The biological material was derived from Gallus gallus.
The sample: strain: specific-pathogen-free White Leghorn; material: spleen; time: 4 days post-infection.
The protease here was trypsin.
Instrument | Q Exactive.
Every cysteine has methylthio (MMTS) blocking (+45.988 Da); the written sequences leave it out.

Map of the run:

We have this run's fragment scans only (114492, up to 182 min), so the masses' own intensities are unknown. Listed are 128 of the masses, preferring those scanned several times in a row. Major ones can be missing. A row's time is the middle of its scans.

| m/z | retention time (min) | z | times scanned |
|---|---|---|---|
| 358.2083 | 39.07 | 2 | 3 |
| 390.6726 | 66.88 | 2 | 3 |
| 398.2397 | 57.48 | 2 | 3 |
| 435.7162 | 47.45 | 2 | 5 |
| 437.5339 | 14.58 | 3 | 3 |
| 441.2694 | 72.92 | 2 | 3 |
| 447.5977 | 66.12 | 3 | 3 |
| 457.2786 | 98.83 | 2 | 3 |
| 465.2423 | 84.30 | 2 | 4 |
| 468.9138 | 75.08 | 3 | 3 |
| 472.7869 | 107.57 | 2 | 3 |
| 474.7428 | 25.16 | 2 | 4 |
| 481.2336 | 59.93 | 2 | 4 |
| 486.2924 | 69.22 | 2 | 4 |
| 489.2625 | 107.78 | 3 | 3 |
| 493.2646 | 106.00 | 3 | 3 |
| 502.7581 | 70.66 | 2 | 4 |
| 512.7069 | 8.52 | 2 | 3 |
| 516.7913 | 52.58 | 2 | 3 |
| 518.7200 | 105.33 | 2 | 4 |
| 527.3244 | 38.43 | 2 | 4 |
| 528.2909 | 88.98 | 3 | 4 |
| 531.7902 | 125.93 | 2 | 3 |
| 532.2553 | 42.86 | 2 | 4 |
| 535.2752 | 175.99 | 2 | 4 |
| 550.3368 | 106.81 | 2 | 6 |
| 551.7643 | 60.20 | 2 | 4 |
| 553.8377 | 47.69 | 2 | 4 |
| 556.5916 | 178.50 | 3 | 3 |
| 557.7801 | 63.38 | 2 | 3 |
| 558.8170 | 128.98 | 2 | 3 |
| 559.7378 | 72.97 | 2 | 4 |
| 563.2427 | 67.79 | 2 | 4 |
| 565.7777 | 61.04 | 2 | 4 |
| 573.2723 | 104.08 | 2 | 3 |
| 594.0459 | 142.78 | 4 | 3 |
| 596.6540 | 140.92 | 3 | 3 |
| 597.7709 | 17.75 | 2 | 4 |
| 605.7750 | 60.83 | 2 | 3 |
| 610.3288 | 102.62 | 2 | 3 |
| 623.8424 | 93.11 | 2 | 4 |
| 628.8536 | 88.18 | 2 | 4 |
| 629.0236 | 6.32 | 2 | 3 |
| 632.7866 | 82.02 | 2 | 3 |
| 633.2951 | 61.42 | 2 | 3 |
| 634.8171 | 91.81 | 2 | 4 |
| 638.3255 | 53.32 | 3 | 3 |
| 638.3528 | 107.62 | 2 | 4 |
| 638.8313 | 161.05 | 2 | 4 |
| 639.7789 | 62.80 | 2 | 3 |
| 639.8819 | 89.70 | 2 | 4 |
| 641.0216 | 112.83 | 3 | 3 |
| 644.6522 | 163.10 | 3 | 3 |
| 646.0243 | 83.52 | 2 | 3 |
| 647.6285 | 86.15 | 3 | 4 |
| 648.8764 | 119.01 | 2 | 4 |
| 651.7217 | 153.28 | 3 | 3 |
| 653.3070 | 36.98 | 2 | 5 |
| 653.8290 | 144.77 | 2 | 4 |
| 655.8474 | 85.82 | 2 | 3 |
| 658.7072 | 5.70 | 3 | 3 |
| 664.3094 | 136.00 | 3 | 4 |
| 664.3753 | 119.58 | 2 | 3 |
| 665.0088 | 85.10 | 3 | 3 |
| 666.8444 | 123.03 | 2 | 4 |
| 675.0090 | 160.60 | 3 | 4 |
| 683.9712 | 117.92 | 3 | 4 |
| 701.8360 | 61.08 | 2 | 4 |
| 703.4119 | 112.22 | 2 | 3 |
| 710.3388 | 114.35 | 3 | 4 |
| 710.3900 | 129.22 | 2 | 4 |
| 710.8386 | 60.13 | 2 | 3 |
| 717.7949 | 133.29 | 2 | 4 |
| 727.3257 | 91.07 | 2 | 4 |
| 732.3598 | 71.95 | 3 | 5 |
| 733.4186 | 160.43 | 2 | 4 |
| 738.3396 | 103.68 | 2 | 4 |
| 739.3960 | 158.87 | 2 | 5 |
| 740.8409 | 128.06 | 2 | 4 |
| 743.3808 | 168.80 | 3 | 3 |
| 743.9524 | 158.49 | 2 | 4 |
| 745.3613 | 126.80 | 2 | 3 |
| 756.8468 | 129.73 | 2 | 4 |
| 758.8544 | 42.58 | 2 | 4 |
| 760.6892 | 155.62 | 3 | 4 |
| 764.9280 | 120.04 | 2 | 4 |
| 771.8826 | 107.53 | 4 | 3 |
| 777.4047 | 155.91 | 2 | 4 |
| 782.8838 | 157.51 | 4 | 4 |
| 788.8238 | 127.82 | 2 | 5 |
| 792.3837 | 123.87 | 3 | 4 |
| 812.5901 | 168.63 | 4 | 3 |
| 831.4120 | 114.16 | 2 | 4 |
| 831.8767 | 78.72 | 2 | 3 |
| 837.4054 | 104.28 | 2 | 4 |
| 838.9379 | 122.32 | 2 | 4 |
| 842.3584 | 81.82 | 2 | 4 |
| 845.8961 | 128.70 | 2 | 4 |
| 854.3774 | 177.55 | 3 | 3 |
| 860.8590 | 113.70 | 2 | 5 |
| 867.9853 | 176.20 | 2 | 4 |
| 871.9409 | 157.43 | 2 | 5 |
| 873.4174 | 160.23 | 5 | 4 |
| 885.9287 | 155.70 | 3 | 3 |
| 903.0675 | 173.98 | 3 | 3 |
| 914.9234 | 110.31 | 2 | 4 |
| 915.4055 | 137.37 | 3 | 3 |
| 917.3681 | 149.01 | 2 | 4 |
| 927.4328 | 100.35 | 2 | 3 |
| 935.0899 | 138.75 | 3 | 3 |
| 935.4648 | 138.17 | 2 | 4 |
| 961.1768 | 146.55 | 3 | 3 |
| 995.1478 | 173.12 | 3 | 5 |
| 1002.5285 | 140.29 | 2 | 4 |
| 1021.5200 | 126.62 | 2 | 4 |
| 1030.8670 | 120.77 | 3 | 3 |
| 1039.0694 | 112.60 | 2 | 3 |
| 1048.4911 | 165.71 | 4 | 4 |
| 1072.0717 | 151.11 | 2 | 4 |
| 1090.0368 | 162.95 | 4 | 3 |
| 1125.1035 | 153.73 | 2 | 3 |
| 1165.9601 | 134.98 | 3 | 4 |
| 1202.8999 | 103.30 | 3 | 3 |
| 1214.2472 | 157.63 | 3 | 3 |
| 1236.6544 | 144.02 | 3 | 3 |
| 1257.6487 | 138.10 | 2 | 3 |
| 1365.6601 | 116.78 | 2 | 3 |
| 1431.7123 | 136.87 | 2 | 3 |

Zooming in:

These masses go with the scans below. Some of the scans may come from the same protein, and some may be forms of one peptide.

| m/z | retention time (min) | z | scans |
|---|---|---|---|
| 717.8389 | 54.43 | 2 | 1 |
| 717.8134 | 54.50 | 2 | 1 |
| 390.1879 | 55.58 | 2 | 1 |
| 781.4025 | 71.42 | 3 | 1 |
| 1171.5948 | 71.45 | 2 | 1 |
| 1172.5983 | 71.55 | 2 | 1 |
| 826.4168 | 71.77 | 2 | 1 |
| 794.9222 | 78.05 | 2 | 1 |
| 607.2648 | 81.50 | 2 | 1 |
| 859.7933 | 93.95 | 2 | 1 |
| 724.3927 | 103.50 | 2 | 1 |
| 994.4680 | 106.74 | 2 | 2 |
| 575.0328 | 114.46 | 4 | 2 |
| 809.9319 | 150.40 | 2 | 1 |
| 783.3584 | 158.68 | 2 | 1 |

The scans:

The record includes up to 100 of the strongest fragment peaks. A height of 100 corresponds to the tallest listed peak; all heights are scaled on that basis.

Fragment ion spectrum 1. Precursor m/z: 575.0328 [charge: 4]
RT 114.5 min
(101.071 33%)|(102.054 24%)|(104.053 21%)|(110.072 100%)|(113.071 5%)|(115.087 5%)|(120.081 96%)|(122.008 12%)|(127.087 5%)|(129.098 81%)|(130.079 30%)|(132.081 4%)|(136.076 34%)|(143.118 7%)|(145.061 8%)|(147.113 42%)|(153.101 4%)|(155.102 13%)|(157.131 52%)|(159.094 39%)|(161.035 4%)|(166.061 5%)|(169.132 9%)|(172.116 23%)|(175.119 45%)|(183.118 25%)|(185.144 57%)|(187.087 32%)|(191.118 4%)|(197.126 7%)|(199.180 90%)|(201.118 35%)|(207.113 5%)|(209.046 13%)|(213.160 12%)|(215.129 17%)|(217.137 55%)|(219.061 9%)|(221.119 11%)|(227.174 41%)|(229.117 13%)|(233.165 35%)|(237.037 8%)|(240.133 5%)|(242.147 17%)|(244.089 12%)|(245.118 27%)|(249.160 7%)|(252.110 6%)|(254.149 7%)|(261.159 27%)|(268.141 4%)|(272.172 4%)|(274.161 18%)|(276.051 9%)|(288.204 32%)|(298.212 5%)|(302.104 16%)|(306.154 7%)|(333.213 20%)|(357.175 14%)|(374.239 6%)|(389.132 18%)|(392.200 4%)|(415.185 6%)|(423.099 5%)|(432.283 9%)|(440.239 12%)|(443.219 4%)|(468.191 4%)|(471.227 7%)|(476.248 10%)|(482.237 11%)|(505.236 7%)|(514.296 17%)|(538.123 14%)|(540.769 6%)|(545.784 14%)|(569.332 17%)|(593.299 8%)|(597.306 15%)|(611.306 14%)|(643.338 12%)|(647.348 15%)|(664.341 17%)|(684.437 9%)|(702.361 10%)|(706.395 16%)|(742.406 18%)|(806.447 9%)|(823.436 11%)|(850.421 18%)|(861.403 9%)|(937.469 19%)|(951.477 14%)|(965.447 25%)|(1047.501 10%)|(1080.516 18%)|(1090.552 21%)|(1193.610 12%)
Peak annotations: 147.113 is y(1), 333.213 is y(3), 432.283 is y(4), 569.332 is y(5), 706.395 is y(6), 951.477 is y(8), 476.248 is y(8)^2+, 1080.516 is y(9), 540.769 is y(9)^2+, 1193.610 is y(10), 597.306 is y(10)^2+, 593.299 is y(15)^3+, 227.174 is b(2), 702.361 is y(12)-NH3^2+, 199.180 is a(2), 357.175 is internal-DIQ, 389.132 is internal-SGED, 423.099 is internal-CSGE, 101.071 is imm. Q, 102.054 is imm. E, 104.053 is imm. M, 110.072 is imm. H
Suggested sequence: LICSGEDIQVIENMHHVSVK
ID confidence: 99%

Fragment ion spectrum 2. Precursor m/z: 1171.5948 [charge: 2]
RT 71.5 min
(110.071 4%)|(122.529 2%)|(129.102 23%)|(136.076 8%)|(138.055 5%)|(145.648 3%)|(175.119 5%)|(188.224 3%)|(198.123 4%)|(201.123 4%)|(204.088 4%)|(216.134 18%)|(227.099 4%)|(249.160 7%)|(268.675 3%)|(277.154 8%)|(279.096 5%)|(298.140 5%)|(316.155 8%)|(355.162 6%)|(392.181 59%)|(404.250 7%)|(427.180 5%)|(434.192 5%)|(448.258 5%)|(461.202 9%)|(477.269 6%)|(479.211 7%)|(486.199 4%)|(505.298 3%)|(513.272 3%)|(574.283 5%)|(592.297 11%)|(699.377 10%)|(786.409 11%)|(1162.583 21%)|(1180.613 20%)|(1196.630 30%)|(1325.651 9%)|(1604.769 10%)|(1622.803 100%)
Peak annotations: 404.250 is y(4), 505.298 is y(5), 699.377 is y(7), 786.409 is y(8), 1196.630 is y(12), 1622.803 is y(16), 277.154 is b(2), 392.181 is b(3), 592.297 is b(5), 129.102 is y(1)-H2O, 574.283 is b(5)-H2O, 249.160 is a(2), 1162.583 is prec-H2O^2+, 198.123 is internal-SK-H2O, 201.123 is internal-LS, 216.134 is internal-SK, 279.096 is internal-YD, 298.140 is internal-PEA, 427.180 is internal-PEAE, 479.211 is internal-YDLS, 110.071 is imm. H, 136.076 is imm. Y
Suggested sequence: IYDLSKPEAEPDVVSGHTSGIK
ID confidence: 90%

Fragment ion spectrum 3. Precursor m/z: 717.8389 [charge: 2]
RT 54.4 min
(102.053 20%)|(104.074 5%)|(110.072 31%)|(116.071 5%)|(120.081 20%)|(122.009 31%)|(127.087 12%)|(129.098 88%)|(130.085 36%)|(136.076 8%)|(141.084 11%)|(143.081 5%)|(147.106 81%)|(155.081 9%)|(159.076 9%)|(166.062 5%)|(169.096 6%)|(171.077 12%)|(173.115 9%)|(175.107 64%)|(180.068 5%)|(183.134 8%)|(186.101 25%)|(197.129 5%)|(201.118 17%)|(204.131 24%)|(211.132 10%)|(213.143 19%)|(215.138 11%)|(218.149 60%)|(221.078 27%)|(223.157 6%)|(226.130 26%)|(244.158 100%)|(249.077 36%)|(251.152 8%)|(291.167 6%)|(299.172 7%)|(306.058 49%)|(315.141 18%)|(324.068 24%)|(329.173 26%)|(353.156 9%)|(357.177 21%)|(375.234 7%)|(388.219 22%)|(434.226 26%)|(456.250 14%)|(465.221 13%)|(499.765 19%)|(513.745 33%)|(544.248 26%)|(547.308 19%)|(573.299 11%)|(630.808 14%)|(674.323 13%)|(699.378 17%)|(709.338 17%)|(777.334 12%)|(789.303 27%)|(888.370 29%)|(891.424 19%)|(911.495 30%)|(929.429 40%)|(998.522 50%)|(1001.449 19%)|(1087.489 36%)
Peak annotations: 218.149 is y(2), 434.226 is y(4), 547.308 is y(5), 911.495 is y(8), 456.250 is y(8)^2+, 998.522 is y(9), 499.765 is y(9)^2+, 630.808 is y(11)^2+, 674.323 is y(12)^2+, 324.068 is b(3), 789.303 is b(7), 888.370 is b(8), 1001.449 is b(9), 130.085 is y(1)-NH3, 306.058 is b(3)-H2O, 353.156 is internal-SHQ, 102.053 is imm. E, 110.072 is imm. H
Suggested sequence: SSCISHQVLSEAK
ID confidence: 99%

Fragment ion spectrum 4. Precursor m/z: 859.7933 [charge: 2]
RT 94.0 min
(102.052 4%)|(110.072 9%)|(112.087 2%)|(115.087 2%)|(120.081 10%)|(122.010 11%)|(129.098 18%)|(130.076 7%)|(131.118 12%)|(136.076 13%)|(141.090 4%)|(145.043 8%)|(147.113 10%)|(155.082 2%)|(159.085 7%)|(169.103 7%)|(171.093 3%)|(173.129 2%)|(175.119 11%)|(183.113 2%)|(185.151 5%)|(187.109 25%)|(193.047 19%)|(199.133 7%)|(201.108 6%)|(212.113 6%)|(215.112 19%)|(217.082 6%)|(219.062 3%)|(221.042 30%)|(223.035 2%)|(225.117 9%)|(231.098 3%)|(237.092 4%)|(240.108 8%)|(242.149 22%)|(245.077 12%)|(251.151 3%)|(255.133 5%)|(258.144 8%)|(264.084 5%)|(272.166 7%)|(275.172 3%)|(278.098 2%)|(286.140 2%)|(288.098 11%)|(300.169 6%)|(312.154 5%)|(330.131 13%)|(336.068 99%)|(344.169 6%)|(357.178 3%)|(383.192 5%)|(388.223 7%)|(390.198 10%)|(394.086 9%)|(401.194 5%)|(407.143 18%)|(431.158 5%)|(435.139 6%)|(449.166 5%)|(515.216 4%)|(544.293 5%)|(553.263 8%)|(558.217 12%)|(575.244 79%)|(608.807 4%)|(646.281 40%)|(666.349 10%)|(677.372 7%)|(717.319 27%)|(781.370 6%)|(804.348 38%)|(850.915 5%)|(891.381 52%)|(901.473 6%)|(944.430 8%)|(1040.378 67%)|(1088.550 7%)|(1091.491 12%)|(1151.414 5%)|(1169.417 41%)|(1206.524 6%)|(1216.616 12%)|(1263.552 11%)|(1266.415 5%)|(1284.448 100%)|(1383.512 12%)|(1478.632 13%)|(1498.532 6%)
Peak annotations: 175.119 is y(1), 575.244 is y(5), 646.281 is y(6), 717.319 is y(7), 804.348 is y(8), 891.381 is y(9), 1040.378 is y(10), 1169.417 is y(11), 1284.448 is y(12), 1383.512 is y(13), 1498.532 is y(14), 221.042 is b(2), 336.068 is b(3), 435.139 is b(4), 558.217 is y(5)-NH3, 1151.414 is y(11)-H2O, 122.010 is a(1), 193.047 is a(2), 407.143 is a(4), 155.082 is internal-GP, 217.082 is internal-DE-CO, 245.077 is internal-DE, 286.140 is internal-ADV, 330.131 is internal-DVD, 112.087 is imm. R-NH3
Suggested sequence: CADVDECSSAAPCGPR
ID confidence: 99%
Probable co-eluting peptide: IQNTGDFYDLYGGEK (2+, m/z 860.40): 147.113 is y(1), 242.149 is b(2), 390.198 is y(4), 553.263 is y(5), 666.349 is y(6), 781.370 is y(7), 944.430 is y(8), 1206.524 is y(10), 1263.552 is y(11)

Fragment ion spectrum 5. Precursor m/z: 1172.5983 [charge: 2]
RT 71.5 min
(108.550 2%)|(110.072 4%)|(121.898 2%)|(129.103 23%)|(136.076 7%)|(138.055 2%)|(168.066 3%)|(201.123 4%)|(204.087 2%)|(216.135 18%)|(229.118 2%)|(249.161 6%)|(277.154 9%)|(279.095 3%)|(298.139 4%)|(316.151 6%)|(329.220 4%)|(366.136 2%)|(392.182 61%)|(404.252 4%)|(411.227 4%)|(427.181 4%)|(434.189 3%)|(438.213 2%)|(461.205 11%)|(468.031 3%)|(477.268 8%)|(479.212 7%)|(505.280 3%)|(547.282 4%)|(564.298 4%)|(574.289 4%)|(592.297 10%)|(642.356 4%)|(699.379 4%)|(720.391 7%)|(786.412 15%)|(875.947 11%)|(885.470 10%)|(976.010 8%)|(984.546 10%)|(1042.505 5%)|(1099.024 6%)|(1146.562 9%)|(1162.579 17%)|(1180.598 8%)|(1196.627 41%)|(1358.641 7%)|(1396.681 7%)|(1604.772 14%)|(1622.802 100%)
Peak annotations: 404.252 is y(4), 642.356 is y(6), 699.379 is y(7), 786.412 is y(8), 885.470 is y(9), 984.546 is y(10), 1196.627 is y(12), 1622.802 is y(16), 875.947 is y(17)^2+, 976.010 is y(19)^2+, 277.154 is b(2), 392.182 is b(3), 592.297 is b(5), 720.391 is b(6), 1146.562 is b(10), 1358.641 is b(12), 129.103 is y(1)-H2O, 574.289 is b(5)-H2O, 249.161 is a(2), 564.298 is a(5), 1162.579 is prec-H2O^2+, 201.123 is internal-LS, 216.135 is internal-SK, 229.118 is internal-DL, 279.095 is internal-YD, 298.139 is internal-PEA, 316.151 is internal-DLS, 329.220 is internal-LSK, 411.227 is internal-PDVV, 427.181 is internal-PEAE, 479.212 is internal-YDLS, 110.072 is imm. H, 136.076 is imm. Y
Suggested sequence: IYDLSKPEAEPDVVSGHTSGIK with an M+2 precursor
ID confidence: 98%

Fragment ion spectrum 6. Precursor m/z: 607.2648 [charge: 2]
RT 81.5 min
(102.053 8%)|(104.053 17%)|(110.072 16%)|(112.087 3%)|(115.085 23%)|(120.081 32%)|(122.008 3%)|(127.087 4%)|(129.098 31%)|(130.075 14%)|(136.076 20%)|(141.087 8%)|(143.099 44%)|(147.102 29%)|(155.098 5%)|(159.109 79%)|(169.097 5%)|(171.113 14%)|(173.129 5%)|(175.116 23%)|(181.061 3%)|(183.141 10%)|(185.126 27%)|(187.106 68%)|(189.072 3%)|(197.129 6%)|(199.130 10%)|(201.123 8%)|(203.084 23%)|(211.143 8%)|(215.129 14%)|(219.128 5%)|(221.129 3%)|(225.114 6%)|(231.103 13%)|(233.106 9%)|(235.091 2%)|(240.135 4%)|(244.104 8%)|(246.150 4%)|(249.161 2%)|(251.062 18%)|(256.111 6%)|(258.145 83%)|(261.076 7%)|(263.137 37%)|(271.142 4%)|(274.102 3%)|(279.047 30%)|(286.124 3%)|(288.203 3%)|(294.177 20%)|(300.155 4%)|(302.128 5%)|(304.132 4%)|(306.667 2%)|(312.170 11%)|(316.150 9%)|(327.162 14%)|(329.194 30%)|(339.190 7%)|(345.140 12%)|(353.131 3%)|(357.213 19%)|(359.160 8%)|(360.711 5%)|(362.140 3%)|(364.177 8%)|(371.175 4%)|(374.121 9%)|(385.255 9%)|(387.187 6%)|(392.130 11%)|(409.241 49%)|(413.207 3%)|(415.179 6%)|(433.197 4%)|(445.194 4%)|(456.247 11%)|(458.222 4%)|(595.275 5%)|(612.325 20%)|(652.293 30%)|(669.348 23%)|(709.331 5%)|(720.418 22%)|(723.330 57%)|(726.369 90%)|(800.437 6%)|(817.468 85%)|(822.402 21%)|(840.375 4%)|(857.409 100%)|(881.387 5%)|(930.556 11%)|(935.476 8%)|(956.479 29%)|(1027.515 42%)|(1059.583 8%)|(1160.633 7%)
Peak annotations: 294.177 is y(2), 595.275 is y(5), 652.293 is y(6), 723.330 is y(7), 822.402 is y(8), 935.476 is y(9), 279.047 is b(2), 392.130 is b(3), 374.121 is b(3)-H2O, 102.053 is a(1), 120.081 is imm. F
Suggested sequence: ECLVAGGEDFK
ID confidence: 90%

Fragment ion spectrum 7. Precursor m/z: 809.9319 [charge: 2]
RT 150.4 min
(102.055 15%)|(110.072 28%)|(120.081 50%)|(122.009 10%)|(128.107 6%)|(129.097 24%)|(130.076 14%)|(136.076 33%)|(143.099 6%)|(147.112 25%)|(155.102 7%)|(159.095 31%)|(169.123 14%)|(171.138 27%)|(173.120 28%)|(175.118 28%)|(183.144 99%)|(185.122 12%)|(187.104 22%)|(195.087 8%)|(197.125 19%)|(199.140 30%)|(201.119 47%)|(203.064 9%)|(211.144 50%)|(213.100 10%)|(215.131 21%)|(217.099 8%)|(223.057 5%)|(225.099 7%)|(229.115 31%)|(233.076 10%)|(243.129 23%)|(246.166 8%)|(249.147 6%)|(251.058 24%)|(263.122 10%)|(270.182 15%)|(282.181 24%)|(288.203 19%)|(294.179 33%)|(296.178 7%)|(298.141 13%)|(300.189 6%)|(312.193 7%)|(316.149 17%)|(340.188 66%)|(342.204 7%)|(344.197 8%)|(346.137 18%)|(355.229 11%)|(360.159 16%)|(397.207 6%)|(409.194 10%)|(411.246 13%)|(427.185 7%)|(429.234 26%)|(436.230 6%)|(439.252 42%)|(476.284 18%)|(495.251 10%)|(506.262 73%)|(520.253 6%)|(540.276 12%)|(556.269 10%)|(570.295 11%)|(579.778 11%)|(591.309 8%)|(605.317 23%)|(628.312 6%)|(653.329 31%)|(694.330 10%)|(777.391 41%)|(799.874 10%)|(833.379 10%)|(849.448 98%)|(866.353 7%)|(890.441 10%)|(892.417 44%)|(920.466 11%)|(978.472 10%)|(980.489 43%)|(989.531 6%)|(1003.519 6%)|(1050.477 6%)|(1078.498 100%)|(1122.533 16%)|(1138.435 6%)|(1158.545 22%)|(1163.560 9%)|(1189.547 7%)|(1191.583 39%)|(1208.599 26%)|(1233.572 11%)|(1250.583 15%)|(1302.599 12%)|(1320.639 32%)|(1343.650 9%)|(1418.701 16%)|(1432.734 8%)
Peak annotations: 147.112 is y(1), 294.179 is y(2), 506.262 is y(4), 653.329 is y(5), 849.448 is y(7), 980.489 is y(8), 540.276 is y(9)^2+, 1208.599 is y(10), 201.119 is b(2), 1191.583 is y(10)-NH3, 270.182 is a(3), 312.193 is internal-TPL, 340.188 is internal-PLE, 342.204 is internal-LEV, 344.197 is internal-PVF, 360.159 is internal-EVM, 439.252 is internal-PLEV, 570.295 is internal-PLEVM, 102.055 is imm. E, 120.081 is imm. F
Suggested sequence: VTPLEVMPVFPDFK
ID confidence: 99%

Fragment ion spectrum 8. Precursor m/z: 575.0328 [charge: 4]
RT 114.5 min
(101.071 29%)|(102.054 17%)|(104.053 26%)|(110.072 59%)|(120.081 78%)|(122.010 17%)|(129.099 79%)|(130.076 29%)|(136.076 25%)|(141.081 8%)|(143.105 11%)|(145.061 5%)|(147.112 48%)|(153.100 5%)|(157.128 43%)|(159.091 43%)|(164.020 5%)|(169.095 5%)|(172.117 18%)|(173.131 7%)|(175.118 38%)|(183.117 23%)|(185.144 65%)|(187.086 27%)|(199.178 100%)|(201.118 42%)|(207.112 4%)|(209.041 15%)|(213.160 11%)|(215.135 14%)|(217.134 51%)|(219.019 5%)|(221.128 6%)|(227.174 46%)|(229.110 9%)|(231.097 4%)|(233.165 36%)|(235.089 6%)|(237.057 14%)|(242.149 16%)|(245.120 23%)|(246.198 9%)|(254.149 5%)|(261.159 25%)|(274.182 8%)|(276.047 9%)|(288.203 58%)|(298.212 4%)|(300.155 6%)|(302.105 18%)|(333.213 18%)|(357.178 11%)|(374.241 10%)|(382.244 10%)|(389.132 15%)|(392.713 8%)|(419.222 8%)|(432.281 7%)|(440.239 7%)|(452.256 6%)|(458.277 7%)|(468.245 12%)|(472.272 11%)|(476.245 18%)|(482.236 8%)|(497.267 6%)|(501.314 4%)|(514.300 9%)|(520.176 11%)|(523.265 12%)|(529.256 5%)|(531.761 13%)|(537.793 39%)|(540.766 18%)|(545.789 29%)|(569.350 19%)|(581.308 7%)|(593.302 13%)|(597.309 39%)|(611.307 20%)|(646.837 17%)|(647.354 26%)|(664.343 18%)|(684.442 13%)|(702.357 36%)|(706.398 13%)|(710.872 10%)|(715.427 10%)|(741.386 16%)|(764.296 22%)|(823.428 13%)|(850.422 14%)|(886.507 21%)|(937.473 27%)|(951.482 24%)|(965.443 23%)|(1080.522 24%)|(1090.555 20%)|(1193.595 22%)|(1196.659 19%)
The same precursor as scan 1 and at about the same time. The peaks in common include that scan's y(6), y(8), y(8)^2+, y(9), y(9)^2+, y(10), y(10)^2+ and y(15)^3+.
Peak annotations: 147.112 is y(1), 333.213 is y(3), 432.281 is y(4), 706.398 is y(6), 419.222 is y(7)^2+, 951.482 is y(8), 476.245 is y(8)^2+, 1080.522 is y(9), 540.766 is y(9)^2+, 1193.595 is y(10), 597.309 is y(10)^2+, 646.837 is y(11)^2+, 710.872 is y(12)^2+, 593.302 is y(15)^3+, 227.174 is b(2), 764.296 is b(7), 531.761 is y(9)-H2O^2+, 702.357 is y(12)-NH3^2+, 199.178 is a(2), 357.178 is internal-DIQ, 389.132 is internal-SGED, 101.071 is imm. Q, 102.054 is imm. E, 104.053 is imm. M, 110.072 is imm. H
Suggested sequence: LICSGEDIQVIENMHHVSVK
ID confidence: 99%

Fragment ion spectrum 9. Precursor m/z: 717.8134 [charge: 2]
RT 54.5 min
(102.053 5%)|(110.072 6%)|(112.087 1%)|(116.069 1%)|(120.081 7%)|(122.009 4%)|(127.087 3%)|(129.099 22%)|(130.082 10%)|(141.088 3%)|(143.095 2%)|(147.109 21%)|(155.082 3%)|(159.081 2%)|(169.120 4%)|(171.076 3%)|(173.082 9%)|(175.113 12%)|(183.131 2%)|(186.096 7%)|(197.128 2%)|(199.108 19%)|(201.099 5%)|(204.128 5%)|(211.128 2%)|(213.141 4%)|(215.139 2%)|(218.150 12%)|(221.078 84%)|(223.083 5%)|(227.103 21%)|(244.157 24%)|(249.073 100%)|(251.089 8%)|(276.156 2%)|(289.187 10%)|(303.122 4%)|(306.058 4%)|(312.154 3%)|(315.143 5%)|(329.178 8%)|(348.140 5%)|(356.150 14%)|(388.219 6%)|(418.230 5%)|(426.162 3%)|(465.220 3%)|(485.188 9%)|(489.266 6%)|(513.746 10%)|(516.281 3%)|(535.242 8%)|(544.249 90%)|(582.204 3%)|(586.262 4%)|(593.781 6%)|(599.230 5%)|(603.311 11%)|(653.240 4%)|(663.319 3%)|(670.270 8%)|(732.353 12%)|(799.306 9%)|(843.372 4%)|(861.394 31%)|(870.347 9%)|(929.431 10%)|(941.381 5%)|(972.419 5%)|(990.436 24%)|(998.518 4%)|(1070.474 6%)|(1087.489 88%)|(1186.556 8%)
Peak annotations: 218.150 is y(2), 289.187 is y(3), 418.230 is y(4), 489.266 is y(5), 603.311 is y(6), 732.353 is y(7), 861.394 is y(8), 990.436 is y(9), 1087.489 is y(10), 544.249 is y(10)^2+, 1186.556 is y(11), 593.781 is y(11)^2+, 249.073 is b(2), 348.140 is b(3), 972.419 is y(9)-H2O, 535.242 is y(10)-H2O^2+, 122.009 is a(1), 221.078 is a(2), 197.128 is internal-VP, 199.108 is internal-PE-CO, 227.103 is internal-PE, 485.188 is internal-PEEE, 599.230 is internal-PEEEN, 670.270 is internal-PEEENA, 102.053 is imm. E
Suggested sequence: CVVPEEENAEAAK
ID confidence: 99%

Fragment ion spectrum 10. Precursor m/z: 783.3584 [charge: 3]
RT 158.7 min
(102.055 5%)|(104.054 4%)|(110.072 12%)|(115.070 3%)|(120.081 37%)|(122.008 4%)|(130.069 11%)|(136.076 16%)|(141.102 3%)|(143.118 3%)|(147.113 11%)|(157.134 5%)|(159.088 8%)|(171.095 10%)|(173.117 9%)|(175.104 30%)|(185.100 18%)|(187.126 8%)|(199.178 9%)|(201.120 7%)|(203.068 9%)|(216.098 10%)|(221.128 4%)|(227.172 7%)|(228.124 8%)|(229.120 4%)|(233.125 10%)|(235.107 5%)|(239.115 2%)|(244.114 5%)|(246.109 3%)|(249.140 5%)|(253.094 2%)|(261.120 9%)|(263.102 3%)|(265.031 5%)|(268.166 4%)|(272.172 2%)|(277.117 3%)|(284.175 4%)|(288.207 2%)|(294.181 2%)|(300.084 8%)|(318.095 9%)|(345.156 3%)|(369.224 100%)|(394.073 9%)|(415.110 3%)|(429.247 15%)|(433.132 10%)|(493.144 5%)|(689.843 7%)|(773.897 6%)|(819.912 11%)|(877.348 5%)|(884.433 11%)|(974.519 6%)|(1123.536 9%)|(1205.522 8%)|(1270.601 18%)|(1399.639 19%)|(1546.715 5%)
Peak annotations: 272.172 is y(2), 369.224 is y(3), 689.843 is y(12)^2+, 819.912 is y(14)^2+, 884.433 is y(15)^2+, 203.068 is b(2), 318.095 is b(3), 300.084 is b(3)-H2O, 415.110 is b(4)-H2O, 102.055 is imm. E, 120.081 is imm. F
Suggested sequence: DSDDFEFLCNALRPPPDPPR with an M+1 precursor
ID confidence: 90%

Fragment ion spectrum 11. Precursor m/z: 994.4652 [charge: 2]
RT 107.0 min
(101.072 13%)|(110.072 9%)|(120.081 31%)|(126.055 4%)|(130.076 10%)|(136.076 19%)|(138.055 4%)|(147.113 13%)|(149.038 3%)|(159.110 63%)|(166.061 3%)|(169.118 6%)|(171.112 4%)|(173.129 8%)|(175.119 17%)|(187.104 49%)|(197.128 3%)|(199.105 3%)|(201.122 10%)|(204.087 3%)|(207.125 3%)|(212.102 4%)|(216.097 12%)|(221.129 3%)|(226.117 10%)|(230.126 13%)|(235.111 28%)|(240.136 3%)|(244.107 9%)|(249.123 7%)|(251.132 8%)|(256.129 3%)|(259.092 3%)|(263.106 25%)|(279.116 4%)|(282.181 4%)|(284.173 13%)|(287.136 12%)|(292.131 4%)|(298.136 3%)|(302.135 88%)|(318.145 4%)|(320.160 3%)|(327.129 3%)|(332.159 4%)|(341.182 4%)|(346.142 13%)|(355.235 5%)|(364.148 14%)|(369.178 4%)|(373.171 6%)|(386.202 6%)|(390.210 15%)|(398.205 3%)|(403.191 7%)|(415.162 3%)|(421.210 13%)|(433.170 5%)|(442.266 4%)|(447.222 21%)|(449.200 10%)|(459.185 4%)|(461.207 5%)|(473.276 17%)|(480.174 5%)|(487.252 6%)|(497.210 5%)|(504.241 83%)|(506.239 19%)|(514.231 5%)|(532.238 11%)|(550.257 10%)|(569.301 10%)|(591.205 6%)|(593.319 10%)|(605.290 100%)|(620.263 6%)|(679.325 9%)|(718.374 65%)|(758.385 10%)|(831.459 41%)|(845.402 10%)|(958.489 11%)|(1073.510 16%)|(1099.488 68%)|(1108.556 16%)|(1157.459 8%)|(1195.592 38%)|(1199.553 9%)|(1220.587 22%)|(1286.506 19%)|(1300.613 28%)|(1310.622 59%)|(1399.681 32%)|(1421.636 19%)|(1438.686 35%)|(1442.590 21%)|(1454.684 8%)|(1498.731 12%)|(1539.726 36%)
Peak annotations: 147.113 is y(1), 447.222 is y(4), 504.241 is y(5), 605.290 is y(6), 718.374 is y(7), 831.459 is y(8), 1108.556 is y(10), 1195.592 is y(11), 1310.622 is y(12), 1438.686 is y(13), 1539.726 is y(14), 187.104 is b(2), 302.135 is b(3), 449.200 is b(4), 550.257 is b(5), 1157.459 is b(10), 373.171 is y(3)-NH3, 1421.636 is y(13)-NH3, 532.238 is b(5)-H2O, 159.110 is a(2), 421.210 is a(4), 216.097 is internal-TGG, 221.129 is internal-FT-CO, 249.123 is internal-FT, 346.142 is internal-DFT-H2O, 364.148 is internal-DFT, 480.174 is internal-DSNY, 101.072 is imm. Q, 120.081 is imm. F, 136.076 is imm. Y
Suggested sequence: SVDFTQDSNYLLTGGQDK
ID confidence: 99%

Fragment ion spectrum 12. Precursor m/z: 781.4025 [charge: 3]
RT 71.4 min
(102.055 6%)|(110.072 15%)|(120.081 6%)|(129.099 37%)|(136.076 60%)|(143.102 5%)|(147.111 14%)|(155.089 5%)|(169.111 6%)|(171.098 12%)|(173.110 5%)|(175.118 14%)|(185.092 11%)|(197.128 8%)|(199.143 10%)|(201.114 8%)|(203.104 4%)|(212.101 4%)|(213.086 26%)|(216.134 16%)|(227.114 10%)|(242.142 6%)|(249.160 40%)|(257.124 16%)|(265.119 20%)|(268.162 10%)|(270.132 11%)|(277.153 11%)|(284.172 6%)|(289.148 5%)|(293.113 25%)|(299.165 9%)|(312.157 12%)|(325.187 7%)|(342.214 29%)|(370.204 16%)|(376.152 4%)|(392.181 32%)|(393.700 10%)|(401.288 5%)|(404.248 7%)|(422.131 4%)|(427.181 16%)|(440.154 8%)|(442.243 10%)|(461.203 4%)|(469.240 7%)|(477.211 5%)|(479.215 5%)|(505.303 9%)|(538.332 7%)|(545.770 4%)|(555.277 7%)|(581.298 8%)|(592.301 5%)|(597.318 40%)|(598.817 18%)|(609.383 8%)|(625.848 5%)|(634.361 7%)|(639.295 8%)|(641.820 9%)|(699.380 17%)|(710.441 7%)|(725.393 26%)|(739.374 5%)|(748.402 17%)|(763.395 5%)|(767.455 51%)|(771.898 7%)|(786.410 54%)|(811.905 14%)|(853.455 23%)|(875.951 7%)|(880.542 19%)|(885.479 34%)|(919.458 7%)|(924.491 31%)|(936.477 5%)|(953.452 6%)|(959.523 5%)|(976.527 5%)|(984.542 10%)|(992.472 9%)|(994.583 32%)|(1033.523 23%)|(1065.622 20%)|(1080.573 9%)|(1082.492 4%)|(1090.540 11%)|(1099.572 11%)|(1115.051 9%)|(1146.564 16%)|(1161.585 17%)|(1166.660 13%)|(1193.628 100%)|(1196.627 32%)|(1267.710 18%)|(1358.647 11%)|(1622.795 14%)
Same neutral mass as scan 2, in a different charge state and at about the same time. Recurring here: that scan's b(3), b(5), y(4), y(5), y(7), y(8), y(12) and y(16).
Peak annotations: 147.111 is y(1), 404.248 is y(4), 505.303 is y(5), 699.380 is y(7), 786.410 is y(8), 885.479 is y(9), 984.542 is y(10), 1099.572 is y(11), 1196.627 is y(12), 598.817 is y(12)^2+, 1622.795 is y(16), 811.905 is y(16)^2+, 875.951 is y(17)^2+, 1033.523 is y(20)^2+, 1115.051 is y(21)^2+, 277.153 is b(2), 392.181 is b(3), 592.301 is b(5), 1146.564 is b(10), 1358.647 is b(12), 919.458 is b(17)^2+, 249.160 is a(2), 312.157 is internal-PDV, 427.181 is internal-PEAE, 479.215 is internal-YDLS, 555.277 is internal-PDVVSG, 102.055 is imm. E, 110.072 is imm. H, 136.076 is imm. Y
Suggested sequence: IYDLSKPEAEPDVVSGHTSGIK
ID confidence: 98%
Probable co-eluting peptide: YETTANLGTAHLLR (2+, m/z 780.41): 175.118 is y(1), 293.113 is b(2), 401.288 is y(3), 609.383 is y(5), 767.455 is y(7), 880.542 is y(8), 994.583 is y(9), 1065.622 is y(10), 1166.660 is y(11), 1267.710 is y(12)

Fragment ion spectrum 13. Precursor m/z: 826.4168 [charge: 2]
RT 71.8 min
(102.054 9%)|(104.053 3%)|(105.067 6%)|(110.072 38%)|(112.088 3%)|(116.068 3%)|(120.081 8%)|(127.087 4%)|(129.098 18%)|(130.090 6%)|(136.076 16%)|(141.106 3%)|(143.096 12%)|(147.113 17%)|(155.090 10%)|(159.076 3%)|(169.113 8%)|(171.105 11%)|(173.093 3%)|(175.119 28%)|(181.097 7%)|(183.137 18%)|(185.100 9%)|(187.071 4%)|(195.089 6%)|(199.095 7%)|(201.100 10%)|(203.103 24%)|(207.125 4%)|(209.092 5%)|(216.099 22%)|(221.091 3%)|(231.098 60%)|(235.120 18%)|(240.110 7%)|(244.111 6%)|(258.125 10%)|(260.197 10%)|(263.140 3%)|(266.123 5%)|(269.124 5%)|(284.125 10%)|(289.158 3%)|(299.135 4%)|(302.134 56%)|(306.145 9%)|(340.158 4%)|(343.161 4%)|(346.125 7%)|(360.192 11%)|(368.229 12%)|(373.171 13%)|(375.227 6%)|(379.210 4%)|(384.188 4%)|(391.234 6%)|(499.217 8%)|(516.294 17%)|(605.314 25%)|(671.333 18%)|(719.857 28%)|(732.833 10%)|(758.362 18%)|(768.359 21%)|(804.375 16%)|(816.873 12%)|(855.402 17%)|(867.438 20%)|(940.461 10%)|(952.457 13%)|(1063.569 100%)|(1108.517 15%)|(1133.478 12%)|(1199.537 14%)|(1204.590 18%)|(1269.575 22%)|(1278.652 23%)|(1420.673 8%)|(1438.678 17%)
Peak annotations: 147.113 is y(1), 260.197 is y(2), 375.227 is y(3), 605.314 is y(5), 867.438 is y(7), 1063.569 is y(9), 1278.652 is y(11), 231.098 is b(2), 302.134 is b(3), 373.171 is b(4), 284.125 is b(3)-H2O, 203.103 is a(2), 346.125 is internal-TED, 360.192 is internal-PVY, 384.188 is internal-ASQP, 102.054 is imm. E, 136.076 is imm. Y
Suggested sequence: TEAASQPVYVTEDLK with an M+1 precursor
ID confidence: 99%

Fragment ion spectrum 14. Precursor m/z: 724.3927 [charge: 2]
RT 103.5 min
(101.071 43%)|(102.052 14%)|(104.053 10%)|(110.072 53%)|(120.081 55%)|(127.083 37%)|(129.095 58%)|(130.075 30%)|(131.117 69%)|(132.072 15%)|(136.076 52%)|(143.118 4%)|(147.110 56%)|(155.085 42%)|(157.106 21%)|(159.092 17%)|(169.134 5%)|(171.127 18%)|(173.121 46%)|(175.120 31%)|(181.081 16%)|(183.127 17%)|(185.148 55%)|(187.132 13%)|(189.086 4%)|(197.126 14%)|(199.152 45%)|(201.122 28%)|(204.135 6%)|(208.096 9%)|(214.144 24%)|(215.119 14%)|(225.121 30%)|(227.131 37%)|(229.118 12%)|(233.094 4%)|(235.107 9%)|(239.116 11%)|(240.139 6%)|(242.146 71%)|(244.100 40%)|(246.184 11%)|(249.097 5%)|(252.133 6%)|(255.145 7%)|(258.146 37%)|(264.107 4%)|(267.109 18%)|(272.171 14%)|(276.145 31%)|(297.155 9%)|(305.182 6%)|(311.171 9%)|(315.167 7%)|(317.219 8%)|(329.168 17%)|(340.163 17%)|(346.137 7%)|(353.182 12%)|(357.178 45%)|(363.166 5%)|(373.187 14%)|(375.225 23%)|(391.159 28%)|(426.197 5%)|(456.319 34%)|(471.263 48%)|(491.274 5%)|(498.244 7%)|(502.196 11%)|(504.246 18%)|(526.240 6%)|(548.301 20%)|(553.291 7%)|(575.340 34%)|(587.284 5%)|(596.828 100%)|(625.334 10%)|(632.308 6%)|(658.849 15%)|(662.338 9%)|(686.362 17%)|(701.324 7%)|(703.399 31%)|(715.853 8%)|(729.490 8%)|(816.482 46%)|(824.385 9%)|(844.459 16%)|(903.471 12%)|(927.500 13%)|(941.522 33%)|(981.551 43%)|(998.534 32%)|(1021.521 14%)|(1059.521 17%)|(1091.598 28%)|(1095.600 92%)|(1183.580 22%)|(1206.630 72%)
Peak annotations: 147.110 is y(1), 375.225 is y(3), 575.340 is y(5), 703.399 is y(6), 816.482 is y(7), 1091.598 is y(9), 1206.630 is y(10), 242.146 is b(2), 357.178 is b(3), 504.246 is b(4), 632.308 is b(5), 258.146 is y(2)-H2O, 686.362 is y(6)-NH3, 927.500 is y(8)-NH3, 658.849 is y(11)-H2O^2+, 225.121 is b(2)-NH3, 391.159 is internal-QDF, 101.071 is imm. Q, 120.081 is imm. F
Suggested sequence: IQDFQLQSIVEK
ID confidence: 99%

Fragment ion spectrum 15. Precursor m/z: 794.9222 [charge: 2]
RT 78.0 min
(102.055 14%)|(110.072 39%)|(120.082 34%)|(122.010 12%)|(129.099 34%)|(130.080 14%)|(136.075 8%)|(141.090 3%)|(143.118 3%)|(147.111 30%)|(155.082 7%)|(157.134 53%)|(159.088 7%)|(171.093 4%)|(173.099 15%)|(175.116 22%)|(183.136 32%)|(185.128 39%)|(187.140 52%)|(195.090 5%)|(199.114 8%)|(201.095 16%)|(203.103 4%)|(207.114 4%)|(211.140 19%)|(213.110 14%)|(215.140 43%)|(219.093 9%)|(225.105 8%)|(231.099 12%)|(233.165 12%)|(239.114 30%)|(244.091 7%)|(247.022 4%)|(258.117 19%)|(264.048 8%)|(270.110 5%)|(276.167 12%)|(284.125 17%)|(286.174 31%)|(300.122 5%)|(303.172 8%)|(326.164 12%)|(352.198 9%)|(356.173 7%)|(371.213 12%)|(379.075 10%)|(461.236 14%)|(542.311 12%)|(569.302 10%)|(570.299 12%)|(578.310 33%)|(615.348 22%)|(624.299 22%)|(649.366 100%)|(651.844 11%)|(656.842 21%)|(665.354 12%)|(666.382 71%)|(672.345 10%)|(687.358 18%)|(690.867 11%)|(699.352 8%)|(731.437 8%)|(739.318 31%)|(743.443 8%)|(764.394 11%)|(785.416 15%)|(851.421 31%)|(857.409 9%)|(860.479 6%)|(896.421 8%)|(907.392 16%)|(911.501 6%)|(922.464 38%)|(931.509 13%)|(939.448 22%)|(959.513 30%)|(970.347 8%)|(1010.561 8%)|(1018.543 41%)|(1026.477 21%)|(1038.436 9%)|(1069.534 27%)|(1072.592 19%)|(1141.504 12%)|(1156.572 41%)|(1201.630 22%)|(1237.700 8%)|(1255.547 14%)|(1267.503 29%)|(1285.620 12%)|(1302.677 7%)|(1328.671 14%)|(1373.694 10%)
Peak annotations: 147.111 is y(1), 731.437 is y(6), 860.479 is y(7), 931.509 is y(8), 1018.543 is y(9), 578.310 is y(10)^2+, 1302.677 is y(11), 651.844 is y(11)^2+, 1373.694 is y(12), 687.358 is y(12)^2+, 215.140 is b(2), 286.174 is b(3), 570.299 is b(5), 857.409 is b(8), 1328.671 is b(12), 569.302 is y(10)-H2O^2+, 1285.620 is y(11)-NH3, 542.311 is a(5), 785.416 is prec-H2O^2+, 356.173 is internal-AFH, 102.055 is imm. E, 110.072 is imm. H, 120.082 is imm. F
Suggested sequence: TIAFHSAETLEQIK with an M+1 precursor
ID confidence: 99%

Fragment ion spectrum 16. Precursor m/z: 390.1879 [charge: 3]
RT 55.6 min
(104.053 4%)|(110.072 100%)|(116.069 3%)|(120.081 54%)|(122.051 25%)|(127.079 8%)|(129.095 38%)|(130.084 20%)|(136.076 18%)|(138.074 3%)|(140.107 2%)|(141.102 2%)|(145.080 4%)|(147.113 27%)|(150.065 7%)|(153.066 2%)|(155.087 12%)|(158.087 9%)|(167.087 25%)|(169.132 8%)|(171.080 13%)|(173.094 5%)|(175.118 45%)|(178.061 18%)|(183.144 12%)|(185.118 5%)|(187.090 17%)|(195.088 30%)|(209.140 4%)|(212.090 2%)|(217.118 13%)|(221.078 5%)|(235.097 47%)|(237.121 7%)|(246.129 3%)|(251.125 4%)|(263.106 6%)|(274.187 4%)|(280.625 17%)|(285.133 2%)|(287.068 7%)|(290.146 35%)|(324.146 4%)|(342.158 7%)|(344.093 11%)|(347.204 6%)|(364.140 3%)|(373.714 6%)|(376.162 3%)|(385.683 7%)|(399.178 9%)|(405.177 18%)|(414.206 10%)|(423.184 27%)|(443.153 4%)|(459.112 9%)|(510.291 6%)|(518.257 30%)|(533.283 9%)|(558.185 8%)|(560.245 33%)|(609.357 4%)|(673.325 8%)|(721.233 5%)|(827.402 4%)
Peak annotations: 175.118 is y(1), 274.187 is y(2), 423.184 is y(3), 560.245 is y(4), 280.625 is y(4)^2+, 673.325 is y(5), 827.402 is y(7), 414.206 is y(7)^2+, 195.088 is b(2), 342.158 is b(3), 399.178 is b(4), 405.177 is y(3)-H2O, 324.146 is b(3)-H2O, 110.072 is imm. H, 120.081 is imm. F
Suggested sequence: GHFGPIHCVR
ID confidence: 99%

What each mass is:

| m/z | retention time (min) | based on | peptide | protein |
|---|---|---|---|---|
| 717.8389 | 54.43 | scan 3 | SSCISHQVLSEAK | Latent transforming growth factor beta binding protein 4 (A0A8V0Y7C6) |
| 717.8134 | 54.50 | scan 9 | CVVPEEENAEAAK | STRAP |
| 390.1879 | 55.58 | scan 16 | GHFGPIHCVR | STRAP |
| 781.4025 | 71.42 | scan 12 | IYDLSKPEAEPDVVSGHTSGIK | STRAP |
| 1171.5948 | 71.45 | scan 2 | IYDLSKPEAEPDVVSGHTSGIK | STRAP |
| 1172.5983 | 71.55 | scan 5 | IYDLSKPEAEPDVVSGHTSGIK with an M+2 precursor | STRAP |
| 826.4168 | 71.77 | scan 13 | TEAASQPVYVTEDLK with an M+1 precursor | IFIH1 |
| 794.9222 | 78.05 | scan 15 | TIAFHSAETLEQIK with an M+1 precursor | STRAP |
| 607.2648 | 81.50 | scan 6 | ECLVAGGEDFK | STRAP |
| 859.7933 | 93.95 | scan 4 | CADVDECSSAAPCGPR | Latent transforming growth factor beta binding protein 4 (A0A8V0Y7C6) |
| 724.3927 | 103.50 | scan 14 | IQDFQLQSIVEK | IFIH1 |
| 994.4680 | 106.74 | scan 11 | SVDFTQDSNYLLTGGQDK | STRAP |
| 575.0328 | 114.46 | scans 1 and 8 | LICSGEDIQVIENMHHVSVK | IFIH1 |
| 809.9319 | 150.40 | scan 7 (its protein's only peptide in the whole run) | VTPLEVMPVFPDFK | PAF1 (rests on one peptide) |
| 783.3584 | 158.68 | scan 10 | DSDDFEFLCNALRPPPDPPR with an M+1 precursor | Latent transforming growth factor beta binding protein 4 (A0A8V0Y7C6) |

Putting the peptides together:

- Scans 1, 8, 13 and 14: 3 peptides of RNA helicase (IFIH1, A0A1D5P5I0). These scans cover residues 318-332, 948-959 and 988-1007 of its 1102 residues.
- Scans 2, 5, 6, 9, 11, 12, 15 and 16: 6 peptides of Serine-threonine kinase receptor-associated protein (STRAP, Q5ZL33). These scans cover residues 105-122, 126-147, 205-218, 236-246, 263-272 and 305-317 of its 350 residues.
- Scans 3, 4 and 10: 3 peptides of Latent transforming growth factor beta binding protein 4 (A0A8V0Y7C6). These scans cover residues 361-373, 718-733 and 1211-1230 of its 1418 residues.